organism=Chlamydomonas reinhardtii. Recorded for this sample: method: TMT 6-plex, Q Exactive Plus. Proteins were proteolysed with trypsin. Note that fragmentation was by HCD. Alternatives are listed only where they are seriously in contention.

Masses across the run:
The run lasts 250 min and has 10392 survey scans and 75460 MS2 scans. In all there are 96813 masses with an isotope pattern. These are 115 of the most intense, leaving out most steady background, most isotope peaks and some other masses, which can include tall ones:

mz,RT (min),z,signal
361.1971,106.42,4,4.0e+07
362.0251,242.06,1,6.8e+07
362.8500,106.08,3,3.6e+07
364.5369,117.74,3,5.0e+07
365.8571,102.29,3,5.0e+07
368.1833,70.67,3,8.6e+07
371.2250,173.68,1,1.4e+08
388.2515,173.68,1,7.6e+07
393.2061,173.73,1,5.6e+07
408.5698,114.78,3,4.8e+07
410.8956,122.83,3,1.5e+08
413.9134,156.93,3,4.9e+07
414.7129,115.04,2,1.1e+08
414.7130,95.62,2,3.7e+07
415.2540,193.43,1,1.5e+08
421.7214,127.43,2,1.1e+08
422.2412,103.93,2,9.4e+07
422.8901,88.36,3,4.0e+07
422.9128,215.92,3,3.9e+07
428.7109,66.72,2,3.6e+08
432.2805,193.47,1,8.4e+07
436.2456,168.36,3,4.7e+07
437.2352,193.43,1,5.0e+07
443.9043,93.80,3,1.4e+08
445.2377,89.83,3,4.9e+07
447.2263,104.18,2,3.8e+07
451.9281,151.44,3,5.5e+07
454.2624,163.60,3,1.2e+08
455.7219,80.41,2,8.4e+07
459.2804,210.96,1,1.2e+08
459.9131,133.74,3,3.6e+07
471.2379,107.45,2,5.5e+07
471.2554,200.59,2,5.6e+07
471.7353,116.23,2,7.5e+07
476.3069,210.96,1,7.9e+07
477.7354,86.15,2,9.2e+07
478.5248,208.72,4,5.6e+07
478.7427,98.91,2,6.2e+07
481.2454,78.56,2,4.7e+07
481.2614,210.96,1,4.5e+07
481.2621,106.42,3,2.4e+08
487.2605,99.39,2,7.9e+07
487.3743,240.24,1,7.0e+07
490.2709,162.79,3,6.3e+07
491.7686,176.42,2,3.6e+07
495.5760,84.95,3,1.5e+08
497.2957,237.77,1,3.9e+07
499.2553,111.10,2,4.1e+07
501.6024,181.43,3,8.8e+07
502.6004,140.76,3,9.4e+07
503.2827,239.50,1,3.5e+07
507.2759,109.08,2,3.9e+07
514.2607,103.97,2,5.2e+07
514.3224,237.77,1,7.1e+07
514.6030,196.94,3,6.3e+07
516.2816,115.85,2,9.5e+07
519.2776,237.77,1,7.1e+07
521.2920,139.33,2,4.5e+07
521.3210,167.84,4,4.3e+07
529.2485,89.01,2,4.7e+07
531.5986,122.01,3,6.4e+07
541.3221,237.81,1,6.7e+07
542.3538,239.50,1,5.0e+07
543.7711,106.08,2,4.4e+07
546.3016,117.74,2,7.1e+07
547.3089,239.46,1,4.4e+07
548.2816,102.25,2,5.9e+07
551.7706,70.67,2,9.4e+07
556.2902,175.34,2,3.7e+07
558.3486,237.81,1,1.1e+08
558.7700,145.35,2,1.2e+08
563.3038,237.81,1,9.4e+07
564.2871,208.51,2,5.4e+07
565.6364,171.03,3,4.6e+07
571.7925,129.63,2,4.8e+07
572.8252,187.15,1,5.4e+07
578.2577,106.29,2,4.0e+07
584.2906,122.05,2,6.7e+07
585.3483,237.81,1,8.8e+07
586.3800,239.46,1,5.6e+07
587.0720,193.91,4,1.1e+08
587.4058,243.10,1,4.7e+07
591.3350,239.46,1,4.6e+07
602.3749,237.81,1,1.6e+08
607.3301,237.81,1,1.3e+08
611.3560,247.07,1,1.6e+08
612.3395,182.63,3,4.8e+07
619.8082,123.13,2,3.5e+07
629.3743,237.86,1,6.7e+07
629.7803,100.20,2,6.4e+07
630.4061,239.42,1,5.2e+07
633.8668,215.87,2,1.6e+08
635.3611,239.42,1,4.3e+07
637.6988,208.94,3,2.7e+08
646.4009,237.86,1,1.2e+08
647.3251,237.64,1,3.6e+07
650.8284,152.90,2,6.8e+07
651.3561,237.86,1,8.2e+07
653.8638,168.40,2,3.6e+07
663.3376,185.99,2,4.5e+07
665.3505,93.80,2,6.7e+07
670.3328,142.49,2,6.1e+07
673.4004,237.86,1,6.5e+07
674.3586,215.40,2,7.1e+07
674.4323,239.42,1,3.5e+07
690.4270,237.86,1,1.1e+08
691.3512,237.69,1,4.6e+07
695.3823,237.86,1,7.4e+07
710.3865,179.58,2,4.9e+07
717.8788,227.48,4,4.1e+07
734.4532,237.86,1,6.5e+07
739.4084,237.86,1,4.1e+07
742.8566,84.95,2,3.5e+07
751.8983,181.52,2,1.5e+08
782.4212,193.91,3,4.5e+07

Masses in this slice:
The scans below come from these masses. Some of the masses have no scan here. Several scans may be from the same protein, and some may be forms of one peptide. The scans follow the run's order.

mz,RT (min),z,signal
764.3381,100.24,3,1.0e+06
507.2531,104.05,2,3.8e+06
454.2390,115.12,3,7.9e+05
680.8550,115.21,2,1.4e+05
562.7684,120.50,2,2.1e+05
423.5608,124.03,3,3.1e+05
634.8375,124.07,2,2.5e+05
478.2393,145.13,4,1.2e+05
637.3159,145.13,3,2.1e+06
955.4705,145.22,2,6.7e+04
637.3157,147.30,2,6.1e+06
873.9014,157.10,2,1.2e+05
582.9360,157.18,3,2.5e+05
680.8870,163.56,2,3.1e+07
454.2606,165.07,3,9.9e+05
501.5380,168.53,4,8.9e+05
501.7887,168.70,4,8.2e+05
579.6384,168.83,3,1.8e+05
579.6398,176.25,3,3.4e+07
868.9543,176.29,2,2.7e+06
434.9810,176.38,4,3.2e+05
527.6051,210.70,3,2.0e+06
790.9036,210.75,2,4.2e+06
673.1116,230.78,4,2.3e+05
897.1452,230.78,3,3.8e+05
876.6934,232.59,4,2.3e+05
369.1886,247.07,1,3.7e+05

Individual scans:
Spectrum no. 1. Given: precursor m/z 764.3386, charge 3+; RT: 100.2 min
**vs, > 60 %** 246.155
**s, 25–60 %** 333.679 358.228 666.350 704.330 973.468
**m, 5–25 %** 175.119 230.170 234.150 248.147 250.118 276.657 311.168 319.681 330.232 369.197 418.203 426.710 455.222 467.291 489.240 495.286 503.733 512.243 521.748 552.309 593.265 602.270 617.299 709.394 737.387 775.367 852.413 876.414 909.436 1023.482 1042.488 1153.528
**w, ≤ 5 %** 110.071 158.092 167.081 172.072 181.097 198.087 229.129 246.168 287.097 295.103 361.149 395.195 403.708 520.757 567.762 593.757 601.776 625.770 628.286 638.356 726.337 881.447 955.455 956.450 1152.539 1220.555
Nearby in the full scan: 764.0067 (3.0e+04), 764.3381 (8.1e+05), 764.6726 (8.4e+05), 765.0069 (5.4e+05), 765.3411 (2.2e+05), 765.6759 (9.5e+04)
Top candidate: [TMT6plex]-QHGNADGNQS[Phospho]PTASQAGDAR
How sure: 99%
Also possible: none in contention
From: Uncharacterized protein (CHLRE_01g025400v5, A0A2K3E6E5)
Annotation:
immonium H 110.07
y1-NH3 158.09
internal-GN 172.07
y1 175.12
y3^2 181.10
y2-NH3 229.13
tag ion 230.17
y2 246.16
b2^2 248.15
b3^2 276.66
internal-DGN 287.10
a1 330.23
b4^2 333.68
b1 358.23
b5^2 369.20
y4 418.20
b6^2 426.71
b7^2 455.22
a2 467.29
y5 489.24
b2 495.29
b8-NH3^2 503.73
b8^2 512.24
y11-H3PO4^2 521.75
b3 552.31
b9-NH3^2 567.76
y6 617.30
a4 638.36
b4 666.35
y7 704.33
a5 709.39
b5 737.39
y8 775.37
b6 852.41
y9 876.41
b7 909.44
y10-H2O 955.46
y10-H2O iso1 956.45
y10 973.47
b8 1023.48
y11-H3PO4 1042.49
b10-H3PO4 1220.56

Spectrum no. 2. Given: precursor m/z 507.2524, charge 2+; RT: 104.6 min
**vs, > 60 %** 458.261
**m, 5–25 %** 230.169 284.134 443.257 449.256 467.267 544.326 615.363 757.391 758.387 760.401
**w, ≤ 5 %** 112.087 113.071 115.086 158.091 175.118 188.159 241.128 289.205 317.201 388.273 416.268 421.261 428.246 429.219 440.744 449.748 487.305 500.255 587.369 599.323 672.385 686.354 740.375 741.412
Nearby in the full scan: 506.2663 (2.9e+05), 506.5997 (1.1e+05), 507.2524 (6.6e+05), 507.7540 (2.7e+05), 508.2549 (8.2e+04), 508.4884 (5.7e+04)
Top candidate: [TMT6plex]-SVAGAGS[Phospho]R
How sure: 99%
Also possible: none in contention
From: Uncharacterized protein (CHLRE_01g025400v5, A0A2K3E6E5)
Annotation:
immonium R-NH3 112.09
y1-NH3 158.09
y1 175.12
tag ion 230.17
a1 289.21
b1 317.20
a2 388.27
b2 416.27
y5-H3PO4 429.22
p-H3PO4^2 458.26
b3 487.31
y6-H3PO4 500.26
b4 544.33
a5 587.37
y7-H3PO4 599.32
b5 615.36
b6 672.39
b7-H3PO4 741.41

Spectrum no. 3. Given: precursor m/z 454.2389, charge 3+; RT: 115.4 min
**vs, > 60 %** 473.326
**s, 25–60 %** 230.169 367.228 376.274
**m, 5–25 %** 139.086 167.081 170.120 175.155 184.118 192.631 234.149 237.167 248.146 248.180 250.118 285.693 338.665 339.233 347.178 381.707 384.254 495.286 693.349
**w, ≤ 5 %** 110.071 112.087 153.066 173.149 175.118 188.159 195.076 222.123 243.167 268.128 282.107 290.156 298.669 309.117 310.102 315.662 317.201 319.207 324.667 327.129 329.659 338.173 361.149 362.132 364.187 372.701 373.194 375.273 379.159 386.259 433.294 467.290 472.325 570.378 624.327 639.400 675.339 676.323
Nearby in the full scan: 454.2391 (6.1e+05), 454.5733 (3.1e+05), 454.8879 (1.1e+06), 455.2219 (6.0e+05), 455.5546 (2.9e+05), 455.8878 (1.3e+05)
Top candidate: [TMT6plex]-HQES[Phospho]PPK[TMT6plex]
How sure: 99%
Also possible: none in contention
From: Uncharacterized protein (CHLRE_01g025400v5, A0A2K3E6E5)
Annotation:
immonium H 110.07
b1^2 184.12
tag ion 230.17
y2^2 237.17
b2^2 248.15
y3^2 285.69
a1 339.23
b4-H3PO4^2 347.18
b1 367.23
y1 376.27
a2 467.29
y2 473.33
b2 495.29
y3 570.38
b3 624.33
y4-H3PO4 639.40
b4-H3PO4 693.35

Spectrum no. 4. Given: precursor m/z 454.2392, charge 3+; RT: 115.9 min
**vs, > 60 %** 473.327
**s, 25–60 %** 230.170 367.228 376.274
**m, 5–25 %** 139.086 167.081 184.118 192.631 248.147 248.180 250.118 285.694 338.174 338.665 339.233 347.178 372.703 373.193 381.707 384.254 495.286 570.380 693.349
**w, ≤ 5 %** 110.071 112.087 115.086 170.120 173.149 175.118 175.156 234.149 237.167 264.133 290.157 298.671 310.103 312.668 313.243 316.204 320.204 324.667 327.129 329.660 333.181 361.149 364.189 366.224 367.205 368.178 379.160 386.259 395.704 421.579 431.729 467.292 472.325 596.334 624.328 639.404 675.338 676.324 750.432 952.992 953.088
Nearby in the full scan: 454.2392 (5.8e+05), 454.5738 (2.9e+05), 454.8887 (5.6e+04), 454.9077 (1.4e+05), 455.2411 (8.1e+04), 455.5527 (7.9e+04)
Same precursor as scan 3. Shared peaks include scan 3's b2, b2^2, b3, y1, y2, y2^2, y3 and y3^2.
Top candidate: [TMT6plex]-HQES[Phospho]PPK[TMT6plex]
How sure: 99%
Also possible: none in contention
From: Uncharacterized protein (CHLRE_01g025400v5, A0A2K3E6E5)
Annotation:
immonium H 110.07
b1^2 184.12
tag ion 230.17
y2^2 237.17
b2^2 248.15
y3^2 285.69
b3^2 312.67
y4-H3PO4^2 320.20
a1 339.23
b4-H3PO4^2 347.18
b1 367.23
y1 376.27
b5-H3PO4^2 395.70
p-H3PO4^3 421.58
a2 467.29
y2 473.33
b2 495.29
y3 570.38
a3 596.33
b3 624.33
y4-H3PO4 639.40
b4-H3PO4 693.35

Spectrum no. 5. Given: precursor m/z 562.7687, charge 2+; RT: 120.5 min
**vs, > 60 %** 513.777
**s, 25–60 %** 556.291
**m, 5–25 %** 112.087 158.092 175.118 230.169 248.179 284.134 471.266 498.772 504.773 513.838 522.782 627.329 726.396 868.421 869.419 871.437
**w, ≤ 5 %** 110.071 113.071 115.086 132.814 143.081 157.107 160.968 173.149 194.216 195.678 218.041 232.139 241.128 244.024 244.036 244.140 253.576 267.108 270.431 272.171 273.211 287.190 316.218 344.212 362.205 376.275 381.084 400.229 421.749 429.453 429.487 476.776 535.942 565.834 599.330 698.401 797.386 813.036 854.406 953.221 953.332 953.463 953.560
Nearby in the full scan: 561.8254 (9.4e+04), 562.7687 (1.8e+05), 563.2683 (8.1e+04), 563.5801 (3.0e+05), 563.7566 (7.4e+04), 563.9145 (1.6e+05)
Top candidate: [TMT6plex]-GGPDAVGS[Phospho]R
How sure: 99%
Also possible: none in contention
From: Uncharacterized protein (CHLRE_01g025400v5, A0A2K3E6E5)
Annotation:
immonium R-NH3 112.09
y1-H2O 157.11
y1-NH3 158.09
y1 175.12
tag ion 230.17
y2-H3PO4 244.14
b1 287.19
a2 316.22
b2 344.21
y4-H3PO4 400.23
y5-H3PO4 471.27
p-H3PO4^2 513.78
b4 556.29
a5 599.33
b5 627.33
a6 698.40
b6 726.40

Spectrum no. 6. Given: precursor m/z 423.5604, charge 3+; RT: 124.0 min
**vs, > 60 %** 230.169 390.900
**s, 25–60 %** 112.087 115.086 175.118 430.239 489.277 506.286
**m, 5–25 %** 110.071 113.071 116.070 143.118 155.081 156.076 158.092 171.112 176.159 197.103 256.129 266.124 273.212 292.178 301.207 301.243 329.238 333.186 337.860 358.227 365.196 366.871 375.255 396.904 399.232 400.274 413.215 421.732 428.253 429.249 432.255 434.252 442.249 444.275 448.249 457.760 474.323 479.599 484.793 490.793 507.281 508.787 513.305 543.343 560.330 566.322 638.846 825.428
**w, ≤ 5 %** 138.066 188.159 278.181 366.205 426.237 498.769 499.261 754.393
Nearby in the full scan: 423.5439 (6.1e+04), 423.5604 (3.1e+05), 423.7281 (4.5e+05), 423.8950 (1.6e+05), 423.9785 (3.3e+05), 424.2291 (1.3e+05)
Top candidate: [TMT6plex]-VAGS[Phospho]RGGSLR
How sure: 98%
Also possible: none in contention
From: Uncharacterized protein (CHLRE_01g025400v5, A0A2K3E6E5)
Annotation:
immonium R-NH3 112.09
y1-NH3 158.09
y1 175.12
tag ion 230.17
a1 301.24
b1 329.24
p-H3PO4^3 390.90
b2 400.27
y9-H3PO4^2 421.73
y4 432.26
b8-H3PO4^2 442.25
y5 489.28

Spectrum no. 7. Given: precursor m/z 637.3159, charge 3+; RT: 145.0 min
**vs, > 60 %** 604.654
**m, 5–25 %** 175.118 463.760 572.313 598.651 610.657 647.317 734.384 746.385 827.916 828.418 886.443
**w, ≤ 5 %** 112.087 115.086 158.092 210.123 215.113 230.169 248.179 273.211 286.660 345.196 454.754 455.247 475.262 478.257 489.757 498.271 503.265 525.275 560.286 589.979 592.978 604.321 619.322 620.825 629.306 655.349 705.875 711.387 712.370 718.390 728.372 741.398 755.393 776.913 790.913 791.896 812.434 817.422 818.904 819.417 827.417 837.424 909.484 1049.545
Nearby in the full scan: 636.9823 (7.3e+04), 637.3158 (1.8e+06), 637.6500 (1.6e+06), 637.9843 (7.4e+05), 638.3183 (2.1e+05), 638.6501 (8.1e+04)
Top candidate: [TMT6plex]-DGTGSVAS[Phospho]PTRPTAAGR
How sure: 99%
Also possible: none in contention
From: Uncharacterized protein (CHLRE_01g025400v5, A0A2K3E6E5)
Annotation:
immonium R-NH3 112.09
y1-NH3 158.09
y1 175.12
y2-NH3 215.11
tag ion 230.17
y6^2 286.66
b1 345.20
y9-H2O^2 454.75
y9-NH3^2 455.25
y9^2 463.76
y5 475.26
y10-H3PO4^2 498.27
b3 503.27
b4 560.29
y6 572.31
p-H3PO4^3 604.65
a5 619.32
b11-H3PO4^2 620.83
b5-H2O 629.31
b5 647.32
y14-H3PO4^2 655.35
y15-H3PO4^2 705.88
y7-NH3 711.39
a6 718.39
b6-H2O 728.37
y16-H3PO4^2 734.38
b6 746.39
b14-H3PO4^2 755.39
b15-H3PO4^2 790.91
y8-NH3 812.43
b7 817.42
b16-H3PO4^2 819.42
b8-H3PO4 886.44
y9-NH3 909.48

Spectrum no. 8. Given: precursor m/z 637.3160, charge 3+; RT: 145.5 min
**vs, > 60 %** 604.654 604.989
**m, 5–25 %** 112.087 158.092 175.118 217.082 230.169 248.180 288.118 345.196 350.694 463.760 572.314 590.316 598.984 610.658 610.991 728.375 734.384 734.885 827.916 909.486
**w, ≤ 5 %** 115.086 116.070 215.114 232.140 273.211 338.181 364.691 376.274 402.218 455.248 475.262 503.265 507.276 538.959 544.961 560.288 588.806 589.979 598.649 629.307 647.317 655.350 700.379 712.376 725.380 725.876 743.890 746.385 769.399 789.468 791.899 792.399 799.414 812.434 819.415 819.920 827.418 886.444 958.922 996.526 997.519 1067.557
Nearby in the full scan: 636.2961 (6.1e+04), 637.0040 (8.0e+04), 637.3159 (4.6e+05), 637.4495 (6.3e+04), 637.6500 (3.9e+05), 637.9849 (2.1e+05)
Same precursor as scan 7. A modification may sit on another residue here, which would move the fragments between the two sites. The peaks in common include scan 7's b1, b3, b4, y1, y5, y6 and y9^2.
Top candidate: [TMT6plex]-DGTGS[Phospho]VASPTRPTAAGR
How sure: 95%
Also possible: none in contention
From: Uncharacterized protein (CHLRE_01g025400v5, A0A2K3E6E5)
Annotation:
immonium R-NH3 112.09
y1-NH3 158.09
y1 175.12
y2-NH3 215.11
tag ion 230.17
y2 232.14
b1 345.20
b2 402.22
y9-NH3^2 455.25
y9^2 463.76
y5 475.26
b3 503.27
y10^2 507.28
b4 560.29
y6 572.31
p-H3PO4^3 604.65
p-H3PO4^3 iso1 604.99
b5-H3PO4 629.31
y14-H3PO4^2 655.35
b6-H3PO4 728.38
y16-H3PO4^2 734.38
y16-H3PO4^2 iso1 734.89
b7-H3PO4 799.41
y8-NH3 812.43
b8-H3PO4 886.44
y9-NH3 909.49
y10-NH3 996.53
y11-NH3 1067.56

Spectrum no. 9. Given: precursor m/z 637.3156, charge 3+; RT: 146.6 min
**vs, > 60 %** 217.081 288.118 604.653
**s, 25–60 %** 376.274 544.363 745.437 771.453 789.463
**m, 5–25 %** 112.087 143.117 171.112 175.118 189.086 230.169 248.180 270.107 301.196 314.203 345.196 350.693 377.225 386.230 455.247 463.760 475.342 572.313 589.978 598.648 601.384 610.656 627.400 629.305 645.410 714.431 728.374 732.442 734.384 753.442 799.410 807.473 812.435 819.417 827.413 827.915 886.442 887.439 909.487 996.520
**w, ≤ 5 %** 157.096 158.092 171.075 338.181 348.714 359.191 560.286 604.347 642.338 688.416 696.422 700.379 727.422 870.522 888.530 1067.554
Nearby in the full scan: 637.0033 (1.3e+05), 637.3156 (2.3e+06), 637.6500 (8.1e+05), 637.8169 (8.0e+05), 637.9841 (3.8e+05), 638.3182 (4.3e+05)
Same precursor as scan 7, but 2 min later. A modification may sit on another residue here, which would move the fragments between the two sites. The peaks in common include that scan's b1, b4, y1, y6 and y9^2.
Top candidate: [TMT6plex]-DGTGS[Phospho]VASPTRPTAAGR
How sure: 70%
Also possible: [TMT6plex]-DGT[Phospho]GSVASPTRPTAAGR, 25%
The fragments leave the site open.
From: Uncharacterized protein (CHLRE_01g025400v5, A0A2K3E6E5)
Annotation, taking the likeliest candidate:
immonium R-NH3 112.09
y1-NH3 158.09
y1 175.12
tag ion 230.17
b1 345.20
y9-NH3^2 455.25
y9^2 463.76
b4 560.29
y6 572.31
p-H3PO4^3 604.65
b5-H3PO4 629.31
b6-H3PO4 728.37
y16-H3PO4^2 734.38
b7-H3PO4 799.41
y8-NH3 812.44
b16-H3PO4^2 819.42
b8-H3PO4 886.44
b8-H3PO4 iso1 887.44
y9-NH3 909.49
y10-NH3 996.52
y11-NH3 1067.55

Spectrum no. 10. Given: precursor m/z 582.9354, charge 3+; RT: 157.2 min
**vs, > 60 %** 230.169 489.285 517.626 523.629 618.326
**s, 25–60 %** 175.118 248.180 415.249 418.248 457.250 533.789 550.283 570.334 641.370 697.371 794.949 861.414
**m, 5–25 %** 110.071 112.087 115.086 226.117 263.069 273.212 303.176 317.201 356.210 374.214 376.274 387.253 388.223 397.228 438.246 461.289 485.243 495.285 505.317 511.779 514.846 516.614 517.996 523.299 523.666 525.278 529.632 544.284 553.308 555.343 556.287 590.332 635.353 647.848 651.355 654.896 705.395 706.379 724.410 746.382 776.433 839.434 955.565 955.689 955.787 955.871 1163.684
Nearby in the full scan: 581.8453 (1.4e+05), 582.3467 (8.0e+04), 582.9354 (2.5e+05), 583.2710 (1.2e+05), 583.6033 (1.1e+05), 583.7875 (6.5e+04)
Top candidate: [TMT6plex]-STAEQDM[Oxidation]ALT[Phospho]AQR
How sure: 99%
Also possible: none in contention
From: Uncharacterized protein (CHLRE_01g025400v5, A0A2K3E6E5)
Annotation:
immonium R-NH3 112.09
y1 175.12
tag ion 230.17
y2 303.18
b1 317.20
y3 374.21
b2 418.25
y4-H3PO4 457.25
a3 461.29
b3 489.29
y5-H3PO4 570.33
a4 590.33
b4 618.33
y6-H3PO4 641.37
b5 746.38
b6 861.41

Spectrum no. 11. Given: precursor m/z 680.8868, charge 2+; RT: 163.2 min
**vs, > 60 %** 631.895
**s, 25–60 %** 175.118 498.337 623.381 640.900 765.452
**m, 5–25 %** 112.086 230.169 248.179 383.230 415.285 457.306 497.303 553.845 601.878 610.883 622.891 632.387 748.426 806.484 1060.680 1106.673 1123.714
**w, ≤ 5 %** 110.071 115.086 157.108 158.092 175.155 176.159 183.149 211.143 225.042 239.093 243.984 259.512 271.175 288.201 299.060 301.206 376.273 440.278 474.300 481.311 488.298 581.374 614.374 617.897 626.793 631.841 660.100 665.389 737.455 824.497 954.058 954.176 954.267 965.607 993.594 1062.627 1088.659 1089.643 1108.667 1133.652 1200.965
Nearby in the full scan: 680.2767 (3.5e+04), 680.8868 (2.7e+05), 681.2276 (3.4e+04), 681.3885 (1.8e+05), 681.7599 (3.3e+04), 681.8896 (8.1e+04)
Top candidate: [TMT6plex]-ARPQT[Phospho]PLIR
How sure: 99%
Also possible: none in contention
From: Uncharacterized protein (CHLRE_01g025400v5, A0A2K3E6E5)
Annotation:
immonium R-NH3 112.09
y1-H2O 157.11
y1-NH3 158.09
y1 175.12
internal-PL-CO 183.15
internal-PL 211.14
tag ion 230.17
y2-NH3 271.18
y2 288.20
b1 301.21
b5-H3PO4^2 383.23
b2-NH3 440.28
b2 457.31
y4-NH3 481.31
b7-H3PO4^2 488.30
y4 498.34
y5-H3PO4 581.37
p-H3PO4^2 631.90
b4-NH3 665.39
b5-H3PO4 765.45
y7-H3PO4 806.48

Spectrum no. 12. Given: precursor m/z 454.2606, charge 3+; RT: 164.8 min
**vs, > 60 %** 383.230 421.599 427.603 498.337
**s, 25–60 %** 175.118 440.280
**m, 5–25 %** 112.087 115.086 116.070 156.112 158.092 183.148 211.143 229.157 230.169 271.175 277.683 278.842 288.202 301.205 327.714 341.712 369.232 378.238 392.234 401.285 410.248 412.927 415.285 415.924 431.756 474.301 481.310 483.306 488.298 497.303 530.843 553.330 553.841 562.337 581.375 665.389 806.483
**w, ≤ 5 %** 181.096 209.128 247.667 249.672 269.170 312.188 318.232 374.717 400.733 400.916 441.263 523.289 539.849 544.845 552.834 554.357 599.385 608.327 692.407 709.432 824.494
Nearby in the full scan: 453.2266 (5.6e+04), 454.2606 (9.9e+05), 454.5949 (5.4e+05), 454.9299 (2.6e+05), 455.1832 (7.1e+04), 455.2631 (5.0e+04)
The same neutral mass as scan 11, in a different charge state, but 2 min later. Shared peaks include scan 11's b1, y1, y2 and y4.
Top candidate: [TMT6plex]-ARPQT[Phospho]PLIR
How sure: 99%
Also possible: none in contention
From: Uncharacterized protein (CHLRE_01g025400v5, A0A2K3E6E5)
Annotation:
immonium R-NH3 112.09
y1-NH3 158.09
y1 175.12
internal-PL-CO 183.15
internal-PL 211.14
b2^2 229.16
tag ion 230.17
y4^2 249.67
b3-NH3^2 269.17
y2-NH3 271.18
b3^2 277.68
y2 288.20
b1 301.21
b4^2 341.71
b5-H3PO4^2 383.23
y3 401.29
p-H3PO4^3 421.60
b6-H3PO4^2 431.76
b2-NH3 440.28
y4-NH3 481.31
b7-H3PO4^2 488.30
y4 498.34
b8-H3PO4^2 544.85
b3 554.36
y5-H3PO4 581.38
b4-NH3 665.39
y6-H3PO4 709.43
y7-H3PO4 806.48

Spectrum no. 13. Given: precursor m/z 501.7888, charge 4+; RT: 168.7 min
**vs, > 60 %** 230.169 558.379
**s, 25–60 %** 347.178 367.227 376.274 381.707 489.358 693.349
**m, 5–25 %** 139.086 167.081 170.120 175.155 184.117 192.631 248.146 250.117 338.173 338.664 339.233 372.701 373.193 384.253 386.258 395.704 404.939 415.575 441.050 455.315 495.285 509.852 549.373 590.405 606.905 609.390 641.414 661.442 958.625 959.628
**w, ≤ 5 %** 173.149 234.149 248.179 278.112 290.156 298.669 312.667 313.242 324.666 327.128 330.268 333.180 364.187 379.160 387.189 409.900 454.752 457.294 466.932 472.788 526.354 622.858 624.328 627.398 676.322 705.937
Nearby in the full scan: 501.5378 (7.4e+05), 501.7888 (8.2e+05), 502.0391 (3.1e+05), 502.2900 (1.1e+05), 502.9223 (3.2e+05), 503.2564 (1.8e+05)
Top candidate: [TMT6plex]-HQES[Phospho]PPK[TMT6plex]ATIK[TMT6plex] at M+1
How sure: 99%
Also possible: none in contention
From: Uncharacterized protein (CHLRE_01g025400v5, A0A2K3E6E5)
Annotation:
b1^2 184.12
tag ion 230.17
b2^2 248.15
b3^2 312.67
a1 339.23
b4-H3PO4^2 347.18
b1 367.23
y1 376.27
b5-H3PO4^2 395.70
y7^3 404.94
internal-PK[TMT6plex] 455.32
y2 489.36
b2 495.29
y5^2 509.85
internal-PK[TMT6plex]A 526.35
y6-H2O^2 549.37
y6^2 558.38
y3 590.41
y7^2 606.91
b7-H3PO4^2 622.86
b3 624.33
internal-PK[TMT6plex]AT 627.40
y8-H3PO4^2 641.41
y4 661.44
b4-H3PO4 693.35
y9-H3PO4^2 705.94

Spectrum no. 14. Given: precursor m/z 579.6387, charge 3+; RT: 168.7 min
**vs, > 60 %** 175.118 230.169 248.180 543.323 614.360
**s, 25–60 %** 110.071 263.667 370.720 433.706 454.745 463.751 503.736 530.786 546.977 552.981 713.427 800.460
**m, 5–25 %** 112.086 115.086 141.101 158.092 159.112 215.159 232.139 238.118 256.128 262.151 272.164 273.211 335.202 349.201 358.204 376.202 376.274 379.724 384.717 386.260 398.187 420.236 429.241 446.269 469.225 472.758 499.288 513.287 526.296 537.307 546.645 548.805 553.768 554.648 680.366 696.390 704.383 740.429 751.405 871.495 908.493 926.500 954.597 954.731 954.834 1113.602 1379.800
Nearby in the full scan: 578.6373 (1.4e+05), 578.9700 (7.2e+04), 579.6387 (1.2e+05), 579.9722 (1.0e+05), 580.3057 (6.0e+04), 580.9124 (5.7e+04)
Top candidate: [TMT6plex]-RAS[Phospho]GGGAASVAPSALR
How sure: 99%
Also possible: none in contention
From: Uncharacterized protein (CHLRE_01g025400v5, A0A2K3E6E5)
Annotation:
immonium R-NH3 112.09
y1-NH3 158.09
y1 175.12
tag ion 230.17
internal-APS-H2O 238.12
internal-APS 256.13
b3-H3PO4^2 263.67
y5^2 272.16
b6-H3PO4^2 349.20
b7-H3PO4^2 384.72
b6^2 398.19
b8-H3PO4^2 420.24
y4-NH3 429.24
b7^2 433.71
y4 446.27
b9-H3PO4^2 463.75
b8^2 469.23
b9-H2O^2 503.74
b10-H3PO4^2 513.29
y5-NH3 526.30
y5 543.32
p-H3PO4^3 546.98
b11-H3PO4^2 548.81
y6 614.36
y7 713.43
y8 800.46
y9 871.50
b9-H3PO4 926.50
y13 1113.60

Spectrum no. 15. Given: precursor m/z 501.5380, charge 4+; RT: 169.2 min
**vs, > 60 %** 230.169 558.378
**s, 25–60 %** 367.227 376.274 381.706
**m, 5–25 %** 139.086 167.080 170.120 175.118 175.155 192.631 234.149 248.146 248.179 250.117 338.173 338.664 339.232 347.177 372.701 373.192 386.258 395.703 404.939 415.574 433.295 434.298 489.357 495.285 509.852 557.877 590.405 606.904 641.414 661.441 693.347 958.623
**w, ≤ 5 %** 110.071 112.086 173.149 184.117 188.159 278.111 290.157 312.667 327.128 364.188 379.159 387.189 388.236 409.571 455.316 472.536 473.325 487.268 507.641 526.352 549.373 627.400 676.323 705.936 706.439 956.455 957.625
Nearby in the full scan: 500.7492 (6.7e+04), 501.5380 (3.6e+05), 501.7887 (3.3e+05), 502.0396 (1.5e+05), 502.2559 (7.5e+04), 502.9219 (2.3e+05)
Against scan 4, the neutral mass is about 642.43 Da heavier. Recurring here: that scan's b1, b1^2, b2, b2^2, b3^2 and y1. Shifted by that mass, divided by the ion's charge: that scan's y2^2 to 558.38 (y6^2 here), y3^2 to 606.90 (y7^2 here).
Top candidate: [TMT6plex]-HQES[Phospho]PPK[TMT6plex]ATIK[TMT6plex]
How sure: 99%
Also possible: none in contention
From: Uncharacterized protein (CHLRE_01g025400v5, A0A2K3E6E5)
Annotation:
immonium H 110.07
b1^2 184.12
tag ion 230.17
b2^2 248.15
b3^2 312.67
a1 339.23
b4-H3PO4^2 347.18
b1 367.23
y1 376.27
b5-H3PO4^2 395.70
y7^3 404.94
internal-PK[TMT6plex] 455.32
y2 489.36
b2 495.29
y5^2 509.85
internal-PK[TMT6plex]A 526.35
y6-H2O^2 549.37
y6^2 558.38
y3 590.41
y7^2 606.90
internal-PK[TMT6plex]AT 627.40
y8-H3PO4^2 641.41
y4 661.44
b4-H3PO4 693.35
y9-H3PO4^2 705.94
y9-H3PO4^2 iso1 706.44

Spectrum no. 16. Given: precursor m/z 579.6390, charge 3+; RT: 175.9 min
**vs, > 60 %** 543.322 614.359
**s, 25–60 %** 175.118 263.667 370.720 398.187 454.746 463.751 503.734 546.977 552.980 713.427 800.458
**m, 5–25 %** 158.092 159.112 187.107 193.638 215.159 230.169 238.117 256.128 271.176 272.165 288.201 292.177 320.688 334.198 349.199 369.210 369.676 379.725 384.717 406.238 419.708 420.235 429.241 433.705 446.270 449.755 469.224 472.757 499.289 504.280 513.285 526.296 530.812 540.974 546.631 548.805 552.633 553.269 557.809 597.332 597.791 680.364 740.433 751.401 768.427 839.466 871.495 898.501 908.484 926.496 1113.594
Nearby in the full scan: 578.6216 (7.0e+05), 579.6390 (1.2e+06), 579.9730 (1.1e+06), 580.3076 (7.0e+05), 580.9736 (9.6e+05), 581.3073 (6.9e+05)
The same precursor as scan 14, but 7 min later. The peaks in common include scan 14's y4, y5, y5^2, y6, y7, y8, y9 and y13.
Top candidate: [TMT6plex]-RAS[Phospho]GGGAASVAPSALR
How sure: 99%
Also possible: none in contention
From: Uncharacterized protein (CHLRE_01g025400v5, A0A2K3E6E5)
Annotation:
y1-NH3 158.09
internal-SV-CO 159.11
y1 175.12
internal-SV 187.11
b1^2 193.64
tag ion 230.17
internal-APS-H2O 238.12
internal-APS 256.13
b3-H3PO4^2 263.67
y2-NH3 271.18
y5^2 272.17
y2 288.20
b4-H3PO4^2 292.18
b5-H3PO4^2 320.69
b6-H3PO4^2 349.20
internal-PSAL 369.21
b5^2 369.68
b7-H3PO4^2 384.72
b6^2 398.19
b8-H3PO4^2 420.24
y4-NH3 429.24
b7^2 433.71
y4 446.27
b9-H3PO4^2 463.75
b8^2 469.22
b9-H2O^2 503.73
b10-H3PO4^2 513.29
y5-NH3 526.30
y5 543.32
p-H3PO4^3 546.98
b11-H3PO4^2 548.81
b10-H2O^2 553.27
y6-NH3 597.33
b11^2 597.79
y6 614.36
y7 713.43
b7-H3PO4 768.43
y8 800.46
b8-H3PO4 839.47
y9 871.50
b9-H3PO4 926.50
y13 1113.59

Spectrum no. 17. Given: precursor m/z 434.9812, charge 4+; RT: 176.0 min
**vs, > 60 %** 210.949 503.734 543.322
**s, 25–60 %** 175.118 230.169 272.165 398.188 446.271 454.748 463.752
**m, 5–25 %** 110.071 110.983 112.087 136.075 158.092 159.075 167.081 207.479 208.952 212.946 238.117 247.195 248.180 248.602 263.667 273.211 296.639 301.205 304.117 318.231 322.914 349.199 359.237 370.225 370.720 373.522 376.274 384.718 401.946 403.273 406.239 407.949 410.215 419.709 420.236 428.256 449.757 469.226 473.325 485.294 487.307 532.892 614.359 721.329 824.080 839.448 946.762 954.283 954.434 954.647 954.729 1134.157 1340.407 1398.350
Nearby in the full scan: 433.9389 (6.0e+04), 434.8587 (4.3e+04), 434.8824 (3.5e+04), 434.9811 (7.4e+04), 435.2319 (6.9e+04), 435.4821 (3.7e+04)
The same neutral mass as scan 16, at another charge and at about the same time. The peaks in common include scan 16's b6^2, b8^2, y1, y4, y5, y5^2 and y6.
Top candidate: [TMT6plex]-RAS[Phospho]GGGAASVAPSALR
How sure: 99%
Also possible: none in contention
From: Uncharacterized protein (CHLRE_01g025400v5, A0A2K3E6E5)
Annotation:
immonium R-NH3 112.09
y1-NH3 158.09
internal-AS 159.08
y1 175.12
tag ion 230.17
b3-H3PO4^2 263.67
y5^2 272.17
b6-H3PO4^2 349.20
y3 359.24
b7-H3PO4^2 384.72
b6^2 398.19
b8-H3PO4^2 420.24
y4-H2O 428.26
y4 446.27
b9-H3PO4^2 463.75
b8^2 469.23
b9-H2O^2 503.73
y5 543.32
y6 614.36

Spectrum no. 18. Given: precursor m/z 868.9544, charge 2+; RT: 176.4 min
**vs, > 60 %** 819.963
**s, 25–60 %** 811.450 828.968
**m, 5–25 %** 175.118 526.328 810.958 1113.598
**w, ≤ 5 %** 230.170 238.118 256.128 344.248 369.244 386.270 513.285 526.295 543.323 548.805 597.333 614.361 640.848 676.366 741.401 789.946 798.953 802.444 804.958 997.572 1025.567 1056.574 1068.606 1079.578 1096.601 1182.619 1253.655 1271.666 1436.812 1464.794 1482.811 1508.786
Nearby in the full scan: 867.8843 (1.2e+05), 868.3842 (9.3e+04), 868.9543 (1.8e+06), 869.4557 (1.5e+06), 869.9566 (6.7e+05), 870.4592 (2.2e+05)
Same neutral mass as scan 14, at another charge, but 8 min later. Shared peaks include that scan's y1, y5, y6 and y13.
Top candidate: [TMT6plex]-RAS[Phospho]GGGAASVAPSALR
How sure: 99%
Also possible: none in contention
From: Uncharacterized protein (CHLRE_01g025400v5, A0A2K3E6E5)
Annotation:
y1 175.12
tag ion 230.17
internal-APS-H2O 238.12
internal-APS 256.13
b1 386.27
b10-H3PO4^2 513.29
y5-NH3 526.30
b3-H3PO4 526.33
y5 543.32
b11-H3PO4^2 548.81
y6-NH3 597.33
y6 614.36
b13-H3PO4^2 640.85
b14-H3PO4^2 676.37
p-H3PO4^2 819.96
b10-H3PO4 1025.57
y12 1056.57
b11-H3PO4 1096.60
y13 1113.60
y14-H3PO4 1182.62
y15-H3PO4 1253.66

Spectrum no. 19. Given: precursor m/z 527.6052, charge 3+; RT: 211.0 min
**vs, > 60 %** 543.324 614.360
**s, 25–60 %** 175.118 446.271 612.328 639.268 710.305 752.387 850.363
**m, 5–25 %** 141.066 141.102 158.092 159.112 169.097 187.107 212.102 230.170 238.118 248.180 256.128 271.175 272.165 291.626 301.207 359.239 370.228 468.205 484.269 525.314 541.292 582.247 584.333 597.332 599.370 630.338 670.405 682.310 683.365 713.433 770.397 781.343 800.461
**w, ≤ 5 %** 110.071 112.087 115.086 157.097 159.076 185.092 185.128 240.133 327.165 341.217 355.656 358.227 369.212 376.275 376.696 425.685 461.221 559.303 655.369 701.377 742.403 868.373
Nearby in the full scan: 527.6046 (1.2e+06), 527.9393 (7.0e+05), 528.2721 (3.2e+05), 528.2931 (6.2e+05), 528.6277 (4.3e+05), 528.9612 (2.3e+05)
Relative to scan 18, this peptide measures about 156.10 Da lighter. Shared peaks include scan 18's y1, y5 and y6.
Top candidate: [TMT6plex]-AS[Phospho]GGGAASVAPSALR
How sure: 99%
Also possible: none in contention
From: Uncharacterized protein (CHLRE_01g025400v5, A0A2K3E6E5)
Annotation:
immonium R-NH3 112.09
internal-AS-H2O 141.07
internal-AP-CO 141.10
internal-PS-CO 157.10
y1-NH3 158.09
internal-AS 159.08
internal-SV-CO 159.11
internal-AP 169.10
y1 175.12
internal-PS 185.09
internal-AL 185.13
internal-SV 187.11
tag ion 230.17
internal-APS-H2O 238.12
internal-APS 256.13
y2-NH3 271.18
y5^2 272.17
b1 301.21
internal-APSA 327.17
y3 359.24
internal-PSAL 369.21
b2-H3PO4 370.23
y4 446.27
b2 468.21
b4-H3PO4 484.27
y5-H2O 525.31
b5-H3PO4 541.29
y5 543.32
b4 582.25
y6-NH3 597.33
b6-H3PO4 612.33
y6 614.36
b5 639.27
a6 682.31
b7-H3PO4 683.37
b6 710.31
y7 713.43
b8-H3PO4 770.40
b7 781.34
y8 800.46
b8-H2O 850.36
b8 868.37

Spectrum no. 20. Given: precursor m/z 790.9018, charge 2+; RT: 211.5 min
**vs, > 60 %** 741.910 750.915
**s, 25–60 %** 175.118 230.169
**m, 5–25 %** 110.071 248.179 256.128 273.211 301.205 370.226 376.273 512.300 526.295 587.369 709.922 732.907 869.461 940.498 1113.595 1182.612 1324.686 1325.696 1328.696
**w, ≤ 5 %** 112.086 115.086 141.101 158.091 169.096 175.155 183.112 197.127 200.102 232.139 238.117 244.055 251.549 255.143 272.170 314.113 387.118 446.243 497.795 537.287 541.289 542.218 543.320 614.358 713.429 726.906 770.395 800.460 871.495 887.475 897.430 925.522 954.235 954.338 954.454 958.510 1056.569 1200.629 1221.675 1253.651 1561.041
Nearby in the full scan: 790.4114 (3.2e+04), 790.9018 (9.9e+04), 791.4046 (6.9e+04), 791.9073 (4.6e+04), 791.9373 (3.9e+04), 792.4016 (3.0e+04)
The same neutral mass as scan 19, at another charge and at about the same time. Recurring here: scan 19's b1, y1, y5, y6, y7 and y8.
Top candidate: [TMT6plex]-AS[Phospho]GGGAASVAPSALR
How sure: 99%
Also possible: none in contention
From: Uncharacterized protein (CHLRE_01g025400v5, A0A2K3E6E5)
Annotation:
immonium R-NH3 112.09
internal-AP-CO 141.10
y1-NH3 158.09
internal-AP 169.10
y1 175.12
internal-GAA 200.10
tag ion 230.17
internal-APS-H2O 238.12
internal-APS 256.13
a1 273.21
b1 301.21
b2-H3PO4 370.23
y5-NH3 526.30
b5-H3PO4 541.29
y5 543.32
y6 614.36
y7 713.43
p-H3PO4^2 741.91
b8-H3PO4 770.40
y8 800.46
b9-H3PO4 869.46
y9 871.50
b10-H3PO4 940.50
y12 1056.57
y13 1113.60
y14-H3PO4 1182.61

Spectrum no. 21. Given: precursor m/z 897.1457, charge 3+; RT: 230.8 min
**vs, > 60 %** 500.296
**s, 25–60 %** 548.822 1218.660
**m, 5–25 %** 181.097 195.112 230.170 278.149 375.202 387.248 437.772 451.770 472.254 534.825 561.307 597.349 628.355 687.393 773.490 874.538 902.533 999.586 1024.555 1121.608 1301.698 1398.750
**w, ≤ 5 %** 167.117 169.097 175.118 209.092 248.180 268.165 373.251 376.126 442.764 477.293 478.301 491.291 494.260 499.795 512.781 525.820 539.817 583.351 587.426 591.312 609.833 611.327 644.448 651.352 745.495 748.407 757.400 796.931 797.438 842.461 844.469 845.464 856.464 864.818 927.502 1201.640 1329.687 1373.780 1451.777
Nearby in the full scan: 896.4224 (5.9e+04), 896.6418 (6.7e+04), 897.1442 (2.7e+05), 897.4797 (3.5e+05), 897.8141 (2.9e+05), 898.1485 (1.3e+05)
Top candidate: [TMT6plex]-K[TMT6plex]GEEPPPPT[Phospho]PPPAVEPLGWR
How sure: 99%
Also possible: none in contention
From: Uncharacterized protein (CHLRE_01g025400v5, A0A2K3E6E5)
Annotation:
internal-PP-CO 167.12
internal-PA 169.10
y1 175.12
internal-PP 195.11
tag ion 230.17
internal-PAV 268.17
internal-PPT[Phospho] 376.13
b3^2 387.25
b4-H2O^2 442.76
b4^2 451.77
b5-H2O^2 491.29
internal-PPAVE 494.26
b5^2 500.30
y9^2 512.78
b6-H2O^2 539.82
b6^2 548.82
y10^2 561.31
b1 587.43
internal-PPPAVE 591.31
b7^2 597.35
y11^2 609.83
y5-NH3 611.33
y5 628.36
b2 644.45
y12-H3PO4^2 651.35
b9-H3PO4^2 687.39
a3 745.50
y14-H3PO4^2 748.41
y6 757.40
b3 773.49
y15-H3PO4^2 796.93
y15-H3PO4^2 iso1 797.44
y16-H3PO4^2 845.46
y7 856.46
a4 874.54
b4 902.53
y8 927.50
b5 999.59
y9 1024.56
y10 1121.61
y11-NH3 1201.64
y11 1218.66
y12-H3PO4 1301.70
b9-H3PO4 1373.78
y13-H3PO4 1398.75

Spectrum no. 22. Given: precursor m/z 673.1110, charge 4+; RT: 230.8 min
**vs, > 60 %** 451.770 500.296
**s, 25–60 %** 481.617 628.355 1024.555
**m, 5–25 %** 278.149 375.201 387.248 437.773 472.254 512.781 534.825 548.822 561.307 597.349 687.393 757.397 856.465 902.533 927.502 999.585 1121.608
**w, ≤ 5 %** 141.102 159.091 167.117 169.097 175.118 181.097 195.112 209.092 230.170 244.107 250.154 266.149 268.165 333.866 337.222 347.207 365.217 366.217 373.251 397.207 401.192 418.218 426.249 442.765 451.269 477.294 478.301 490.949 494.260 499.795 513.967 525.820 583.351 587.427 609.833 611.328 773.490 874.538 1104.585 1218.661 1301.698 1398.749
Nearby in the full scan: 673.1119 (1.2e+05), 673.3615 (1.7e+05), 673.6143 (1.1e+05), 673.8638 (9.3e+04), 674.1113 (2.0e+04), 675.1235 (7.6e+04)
The same neutral mass as scan 21, in a different charge state and at about the same time. The peaks in common include scan 21's y7, y8, y9, y9^2, y10, y10^2, y11 and y11^2.
Top candidate: [TMT6plex]-K[TMT6plex]GEEPPPPT[Phospho]PPPAVEPLGWR
How sure: 99%
Also possible: none in contention
From: Uncharacterized protein (CHLRE_01g025400v5, A0A2K3E6E5)
Annotation:
internal-PA-CO 141.10
immonium W 159.09
internal-PP-CO 167.12
internal-PA 169.10
y1 175.12
internal-PP 195.11
tag ion 230.17
internal-GW 244.11
internal-PPA 266.15
internal-PAV 268.17
internal-PPAV 365.22
b3^2 387.25
internal-PAVE 397.21
y3-NH3 401.19
y3 418.22
b4-H2O^2 442.77
b4^2 451.77
internal-PPAVE 494.26
b5^2 500.30
y9^2 512.78
b6^2 548.82
y10^2 561.31
b1 587.43
b7^2 597.35
y11^2 609.83
y5-NH3 611.33
y5 628.36
b9-H3PO4^2 687.39
y6 757.40
b3 773.49
y7 856.47
a4 874.54
b4 902.53
y8 927.50
b5 999.59
y9 1024.56
y10-NH3 1104.59
y10 1121.61
y11 1218.66
y12-H3PO4 1301.70
y13-H3PO4 1398.75

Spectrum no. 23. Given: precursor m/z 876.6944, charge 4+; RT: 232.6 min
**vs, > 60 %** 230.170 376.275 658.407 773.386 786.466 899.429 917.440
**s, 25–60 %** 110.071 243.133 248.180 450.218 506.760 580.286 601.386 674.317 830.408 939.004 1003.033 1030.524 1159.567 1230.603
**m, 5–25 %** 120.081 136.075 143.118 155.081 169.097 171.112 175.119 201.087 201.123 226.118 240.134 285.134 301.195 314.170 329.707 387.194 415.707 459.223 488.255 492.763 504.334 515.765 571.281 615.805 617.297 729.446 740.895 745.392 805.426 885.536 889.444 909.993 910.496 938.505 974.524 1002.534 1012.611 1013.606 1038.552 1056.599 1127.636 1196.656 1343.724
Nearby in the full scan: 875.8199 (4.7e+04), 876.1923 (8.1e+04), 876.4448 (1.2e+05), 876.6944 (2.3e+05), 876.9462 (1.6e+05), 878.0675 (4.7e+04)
Top candidate: [TMT6plex]-EEEGVGSLEAVAGAGPLGAHFS[Phospho]AGNVGAGPQK[TMT6plex] at M+2
How sure: 99%
Also possible: none in contention
From: Uncharacterized protein (CHLRE_01g025400v5, A0A2K3E6E5)
Annotation:
immonium H 110.07
immonium F 120.08
internal-AV-CO 143.12
internal-GP 155.08
internal-AV 171.11
internal-EA 201.09
internal-SL 201.12
internal-PQ 226.12
tag ion 230.17
internal-LE 243.13
internal-HF 285.13
y3^2 301.20
internal-LEA 314.17
y4^2 329.71
y1 376.28
b2 488.26
y2 504.33
y3 601.39
b3 617.30
y4 658.41
b4 674.32
y5 729.45
y13-H3PO4^2 740.90
a5 745.39
b5 773.39
y6 786.47
b6 830.41
y7 885.54
a7 889.44
b7-H2O 899.43
y17-H3PO4^2 909.99
y17-H3PO4^2 iso1 910.50
b7 917.44
y18-H3PO4^2 938.51
y18-H3PO4^2 iso1 939.00
y20-H3PO4^2 1002.53
y20-H3PO4^2 iso1 1003.03
b8 1030.52
y9 1056.60
y10 1127.64
b9 1159.57
y11-H3PO4 1196.66
b10 1230.60
y12-H3PO4 1343.72

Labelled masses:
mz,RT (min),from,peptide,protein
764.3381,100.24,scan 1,[TMT6plex]-QHGNADGNQS[Phospho]PTASQAGDAR,Uncharacterized protein (A0A2K3E6E5)
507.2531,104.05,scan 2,[TMT6plex]-SVAGAGS[Phospho]R,Uncharacterized protein (A0A2K3E6E5)
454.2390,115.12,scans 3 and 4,[TMT6plex]-HQES[Phospho]PPK[TMT6plex],Uncharacterized protein (A0A2K3E6E5)
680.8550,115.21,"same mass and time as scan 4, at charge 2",[TMT6plex]-HQES[Phospho]PPK[TMT6plex],Uncharacterized protein (A0A2K3E6E5)
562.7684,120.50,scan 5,[TMT6plex]-GGPDAVGS[Phospho]R,Uncharacterized protein (A0A2K3E6E5)
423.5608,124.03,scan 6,[TMT6plex]-VAGS[Phospho]RGGSLR,Uncharacterized protein (A0A2K3E6E5)
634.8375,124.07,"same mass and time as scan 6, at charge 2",[TMT6plex]-VAGS[Phospho]RGGSLR,Uncharacterized protein (A0A2K3E6E5)
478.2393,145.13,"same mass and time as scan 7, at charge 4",[TMT6plex]-DGTGSVAS[Phospho]PTRPTAAGR,Uncharacterized protein (A0A2K3E6E5)
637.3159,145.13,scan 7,[TMT6plex]-DGTGSVAS[Phospho]PTRPTAAGR,Uncharacterized protein (A0A2K3E6E5)
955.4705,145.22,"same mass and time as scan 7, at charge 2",[TMT6plex]-DGTGSVAS[Phospho]PTRPTAAGR,Uncharacterized protein (A0A2K3E6E5)
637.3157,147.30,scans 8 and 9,[TMT6plex]-DGTGS[Phospho]VASPTRPTAAGR,Uncharacterized protein (A0A2K3E6E5)
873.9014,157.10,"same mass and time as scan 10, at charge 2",[TMT6plex]-STAEQDM[Oxidation]ALT[Phospho]AQR,Uncharacterized protein (A0A2K3E6E5)
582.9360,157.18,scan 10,[TMT6plex]-STAEQDM[Oxidation]ALT[Phospho]AQR,Uncharacterized protein (A0A2K3E6E5)
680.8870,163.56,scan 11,[TMT6plex]-ARPQT[Phospho]PLIR,Uncharacterized protein (A0A2K3E6E5)
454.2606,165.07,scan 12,[TMT6plex]-ARPQT[Phospho]PLIR,Uncharacterized protein (A0A2K3E6E5)
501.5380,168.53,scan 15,[TMT6plex]-HQES[Phospho]PPK[TMT6plex]ATIK[TMT6plex],Uncharacterized protein (A0A2K3E6E5)
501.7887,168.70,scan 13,[TMT6plex]-HQES[Phospho]PPK[TMT6plex]ATIK[TMT6plex] at M+1,Uncharacterized protein (A0A2K3E6E5)
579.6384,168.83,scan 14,[TMT6plex]-RAS[Phospho]GGGAASVAPSALR,Uncharacterized protein (A0A2K3E6E5)
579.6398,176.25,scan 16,[TMT6plex]-RAS[Phospho]GGGAASVAPSALR,Uncharacterized protein (A0A2K3E6E5)
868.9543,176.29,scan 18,[TMT6plex]-RAS[Phospho]GGGAASVAPSALR,Uncharacterized protein (A0A2K3E6E5)
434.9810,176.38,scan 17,[TMT6plex]-RAS[Phospho]GGGAASVAPSALR,Uncharacterized protein (A0A2K3E6E5)
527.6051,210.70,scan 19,[TMT6plex]-AS[Phospho]GGGAASVAPSALR,Uncharacterized protein (A0A2K3E6E5)
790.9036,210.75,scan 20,[TMT6plex]-AS[Phospho]GGGAASVAPSALR,Uncharacterized protein (A0A2K3E6E5)
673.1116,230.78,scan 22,[TMT6plex]-K[TMT6plex]GEEPPPPT[Phospho]PPPAVEPLGWR,Uncharacterized protein (A0A2K3E6E5)
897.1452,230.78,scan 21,[TMT6plex]-K[TMT6plex]GEEPPPPT[Phospho]PPPAVEPLGWR,Uncharacterized protein (A0A2K3E6E5)
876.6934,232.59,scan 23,[TMT6plex]-EEEGVGSLEAVAGAGPLGAHFS[Phospho]AGNVGAGPQK[TMT6plex] at M+2,Uncharacterized protein (A0A2K3E6E5)
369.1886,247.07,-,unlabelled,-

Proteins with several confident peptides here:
- Scans 1, 2, 3, 4, 5, 6, 7, 8, 9, 10, 11, 12, 13, 14, 15, 16, 17, 18, 19, 20, 21, 22 and 23: 13 peptides of Uncharacterized protein (CHLRE_01g025400v5, A0A2K3E6E5). These scans cover residues 2-22, 331-343, 1416-1432, 1436-1444, 1451-1458, 1556-1575, 1578-1593, 1982-2013, 2209-2228 and 2578-2586 of its 4929 residues.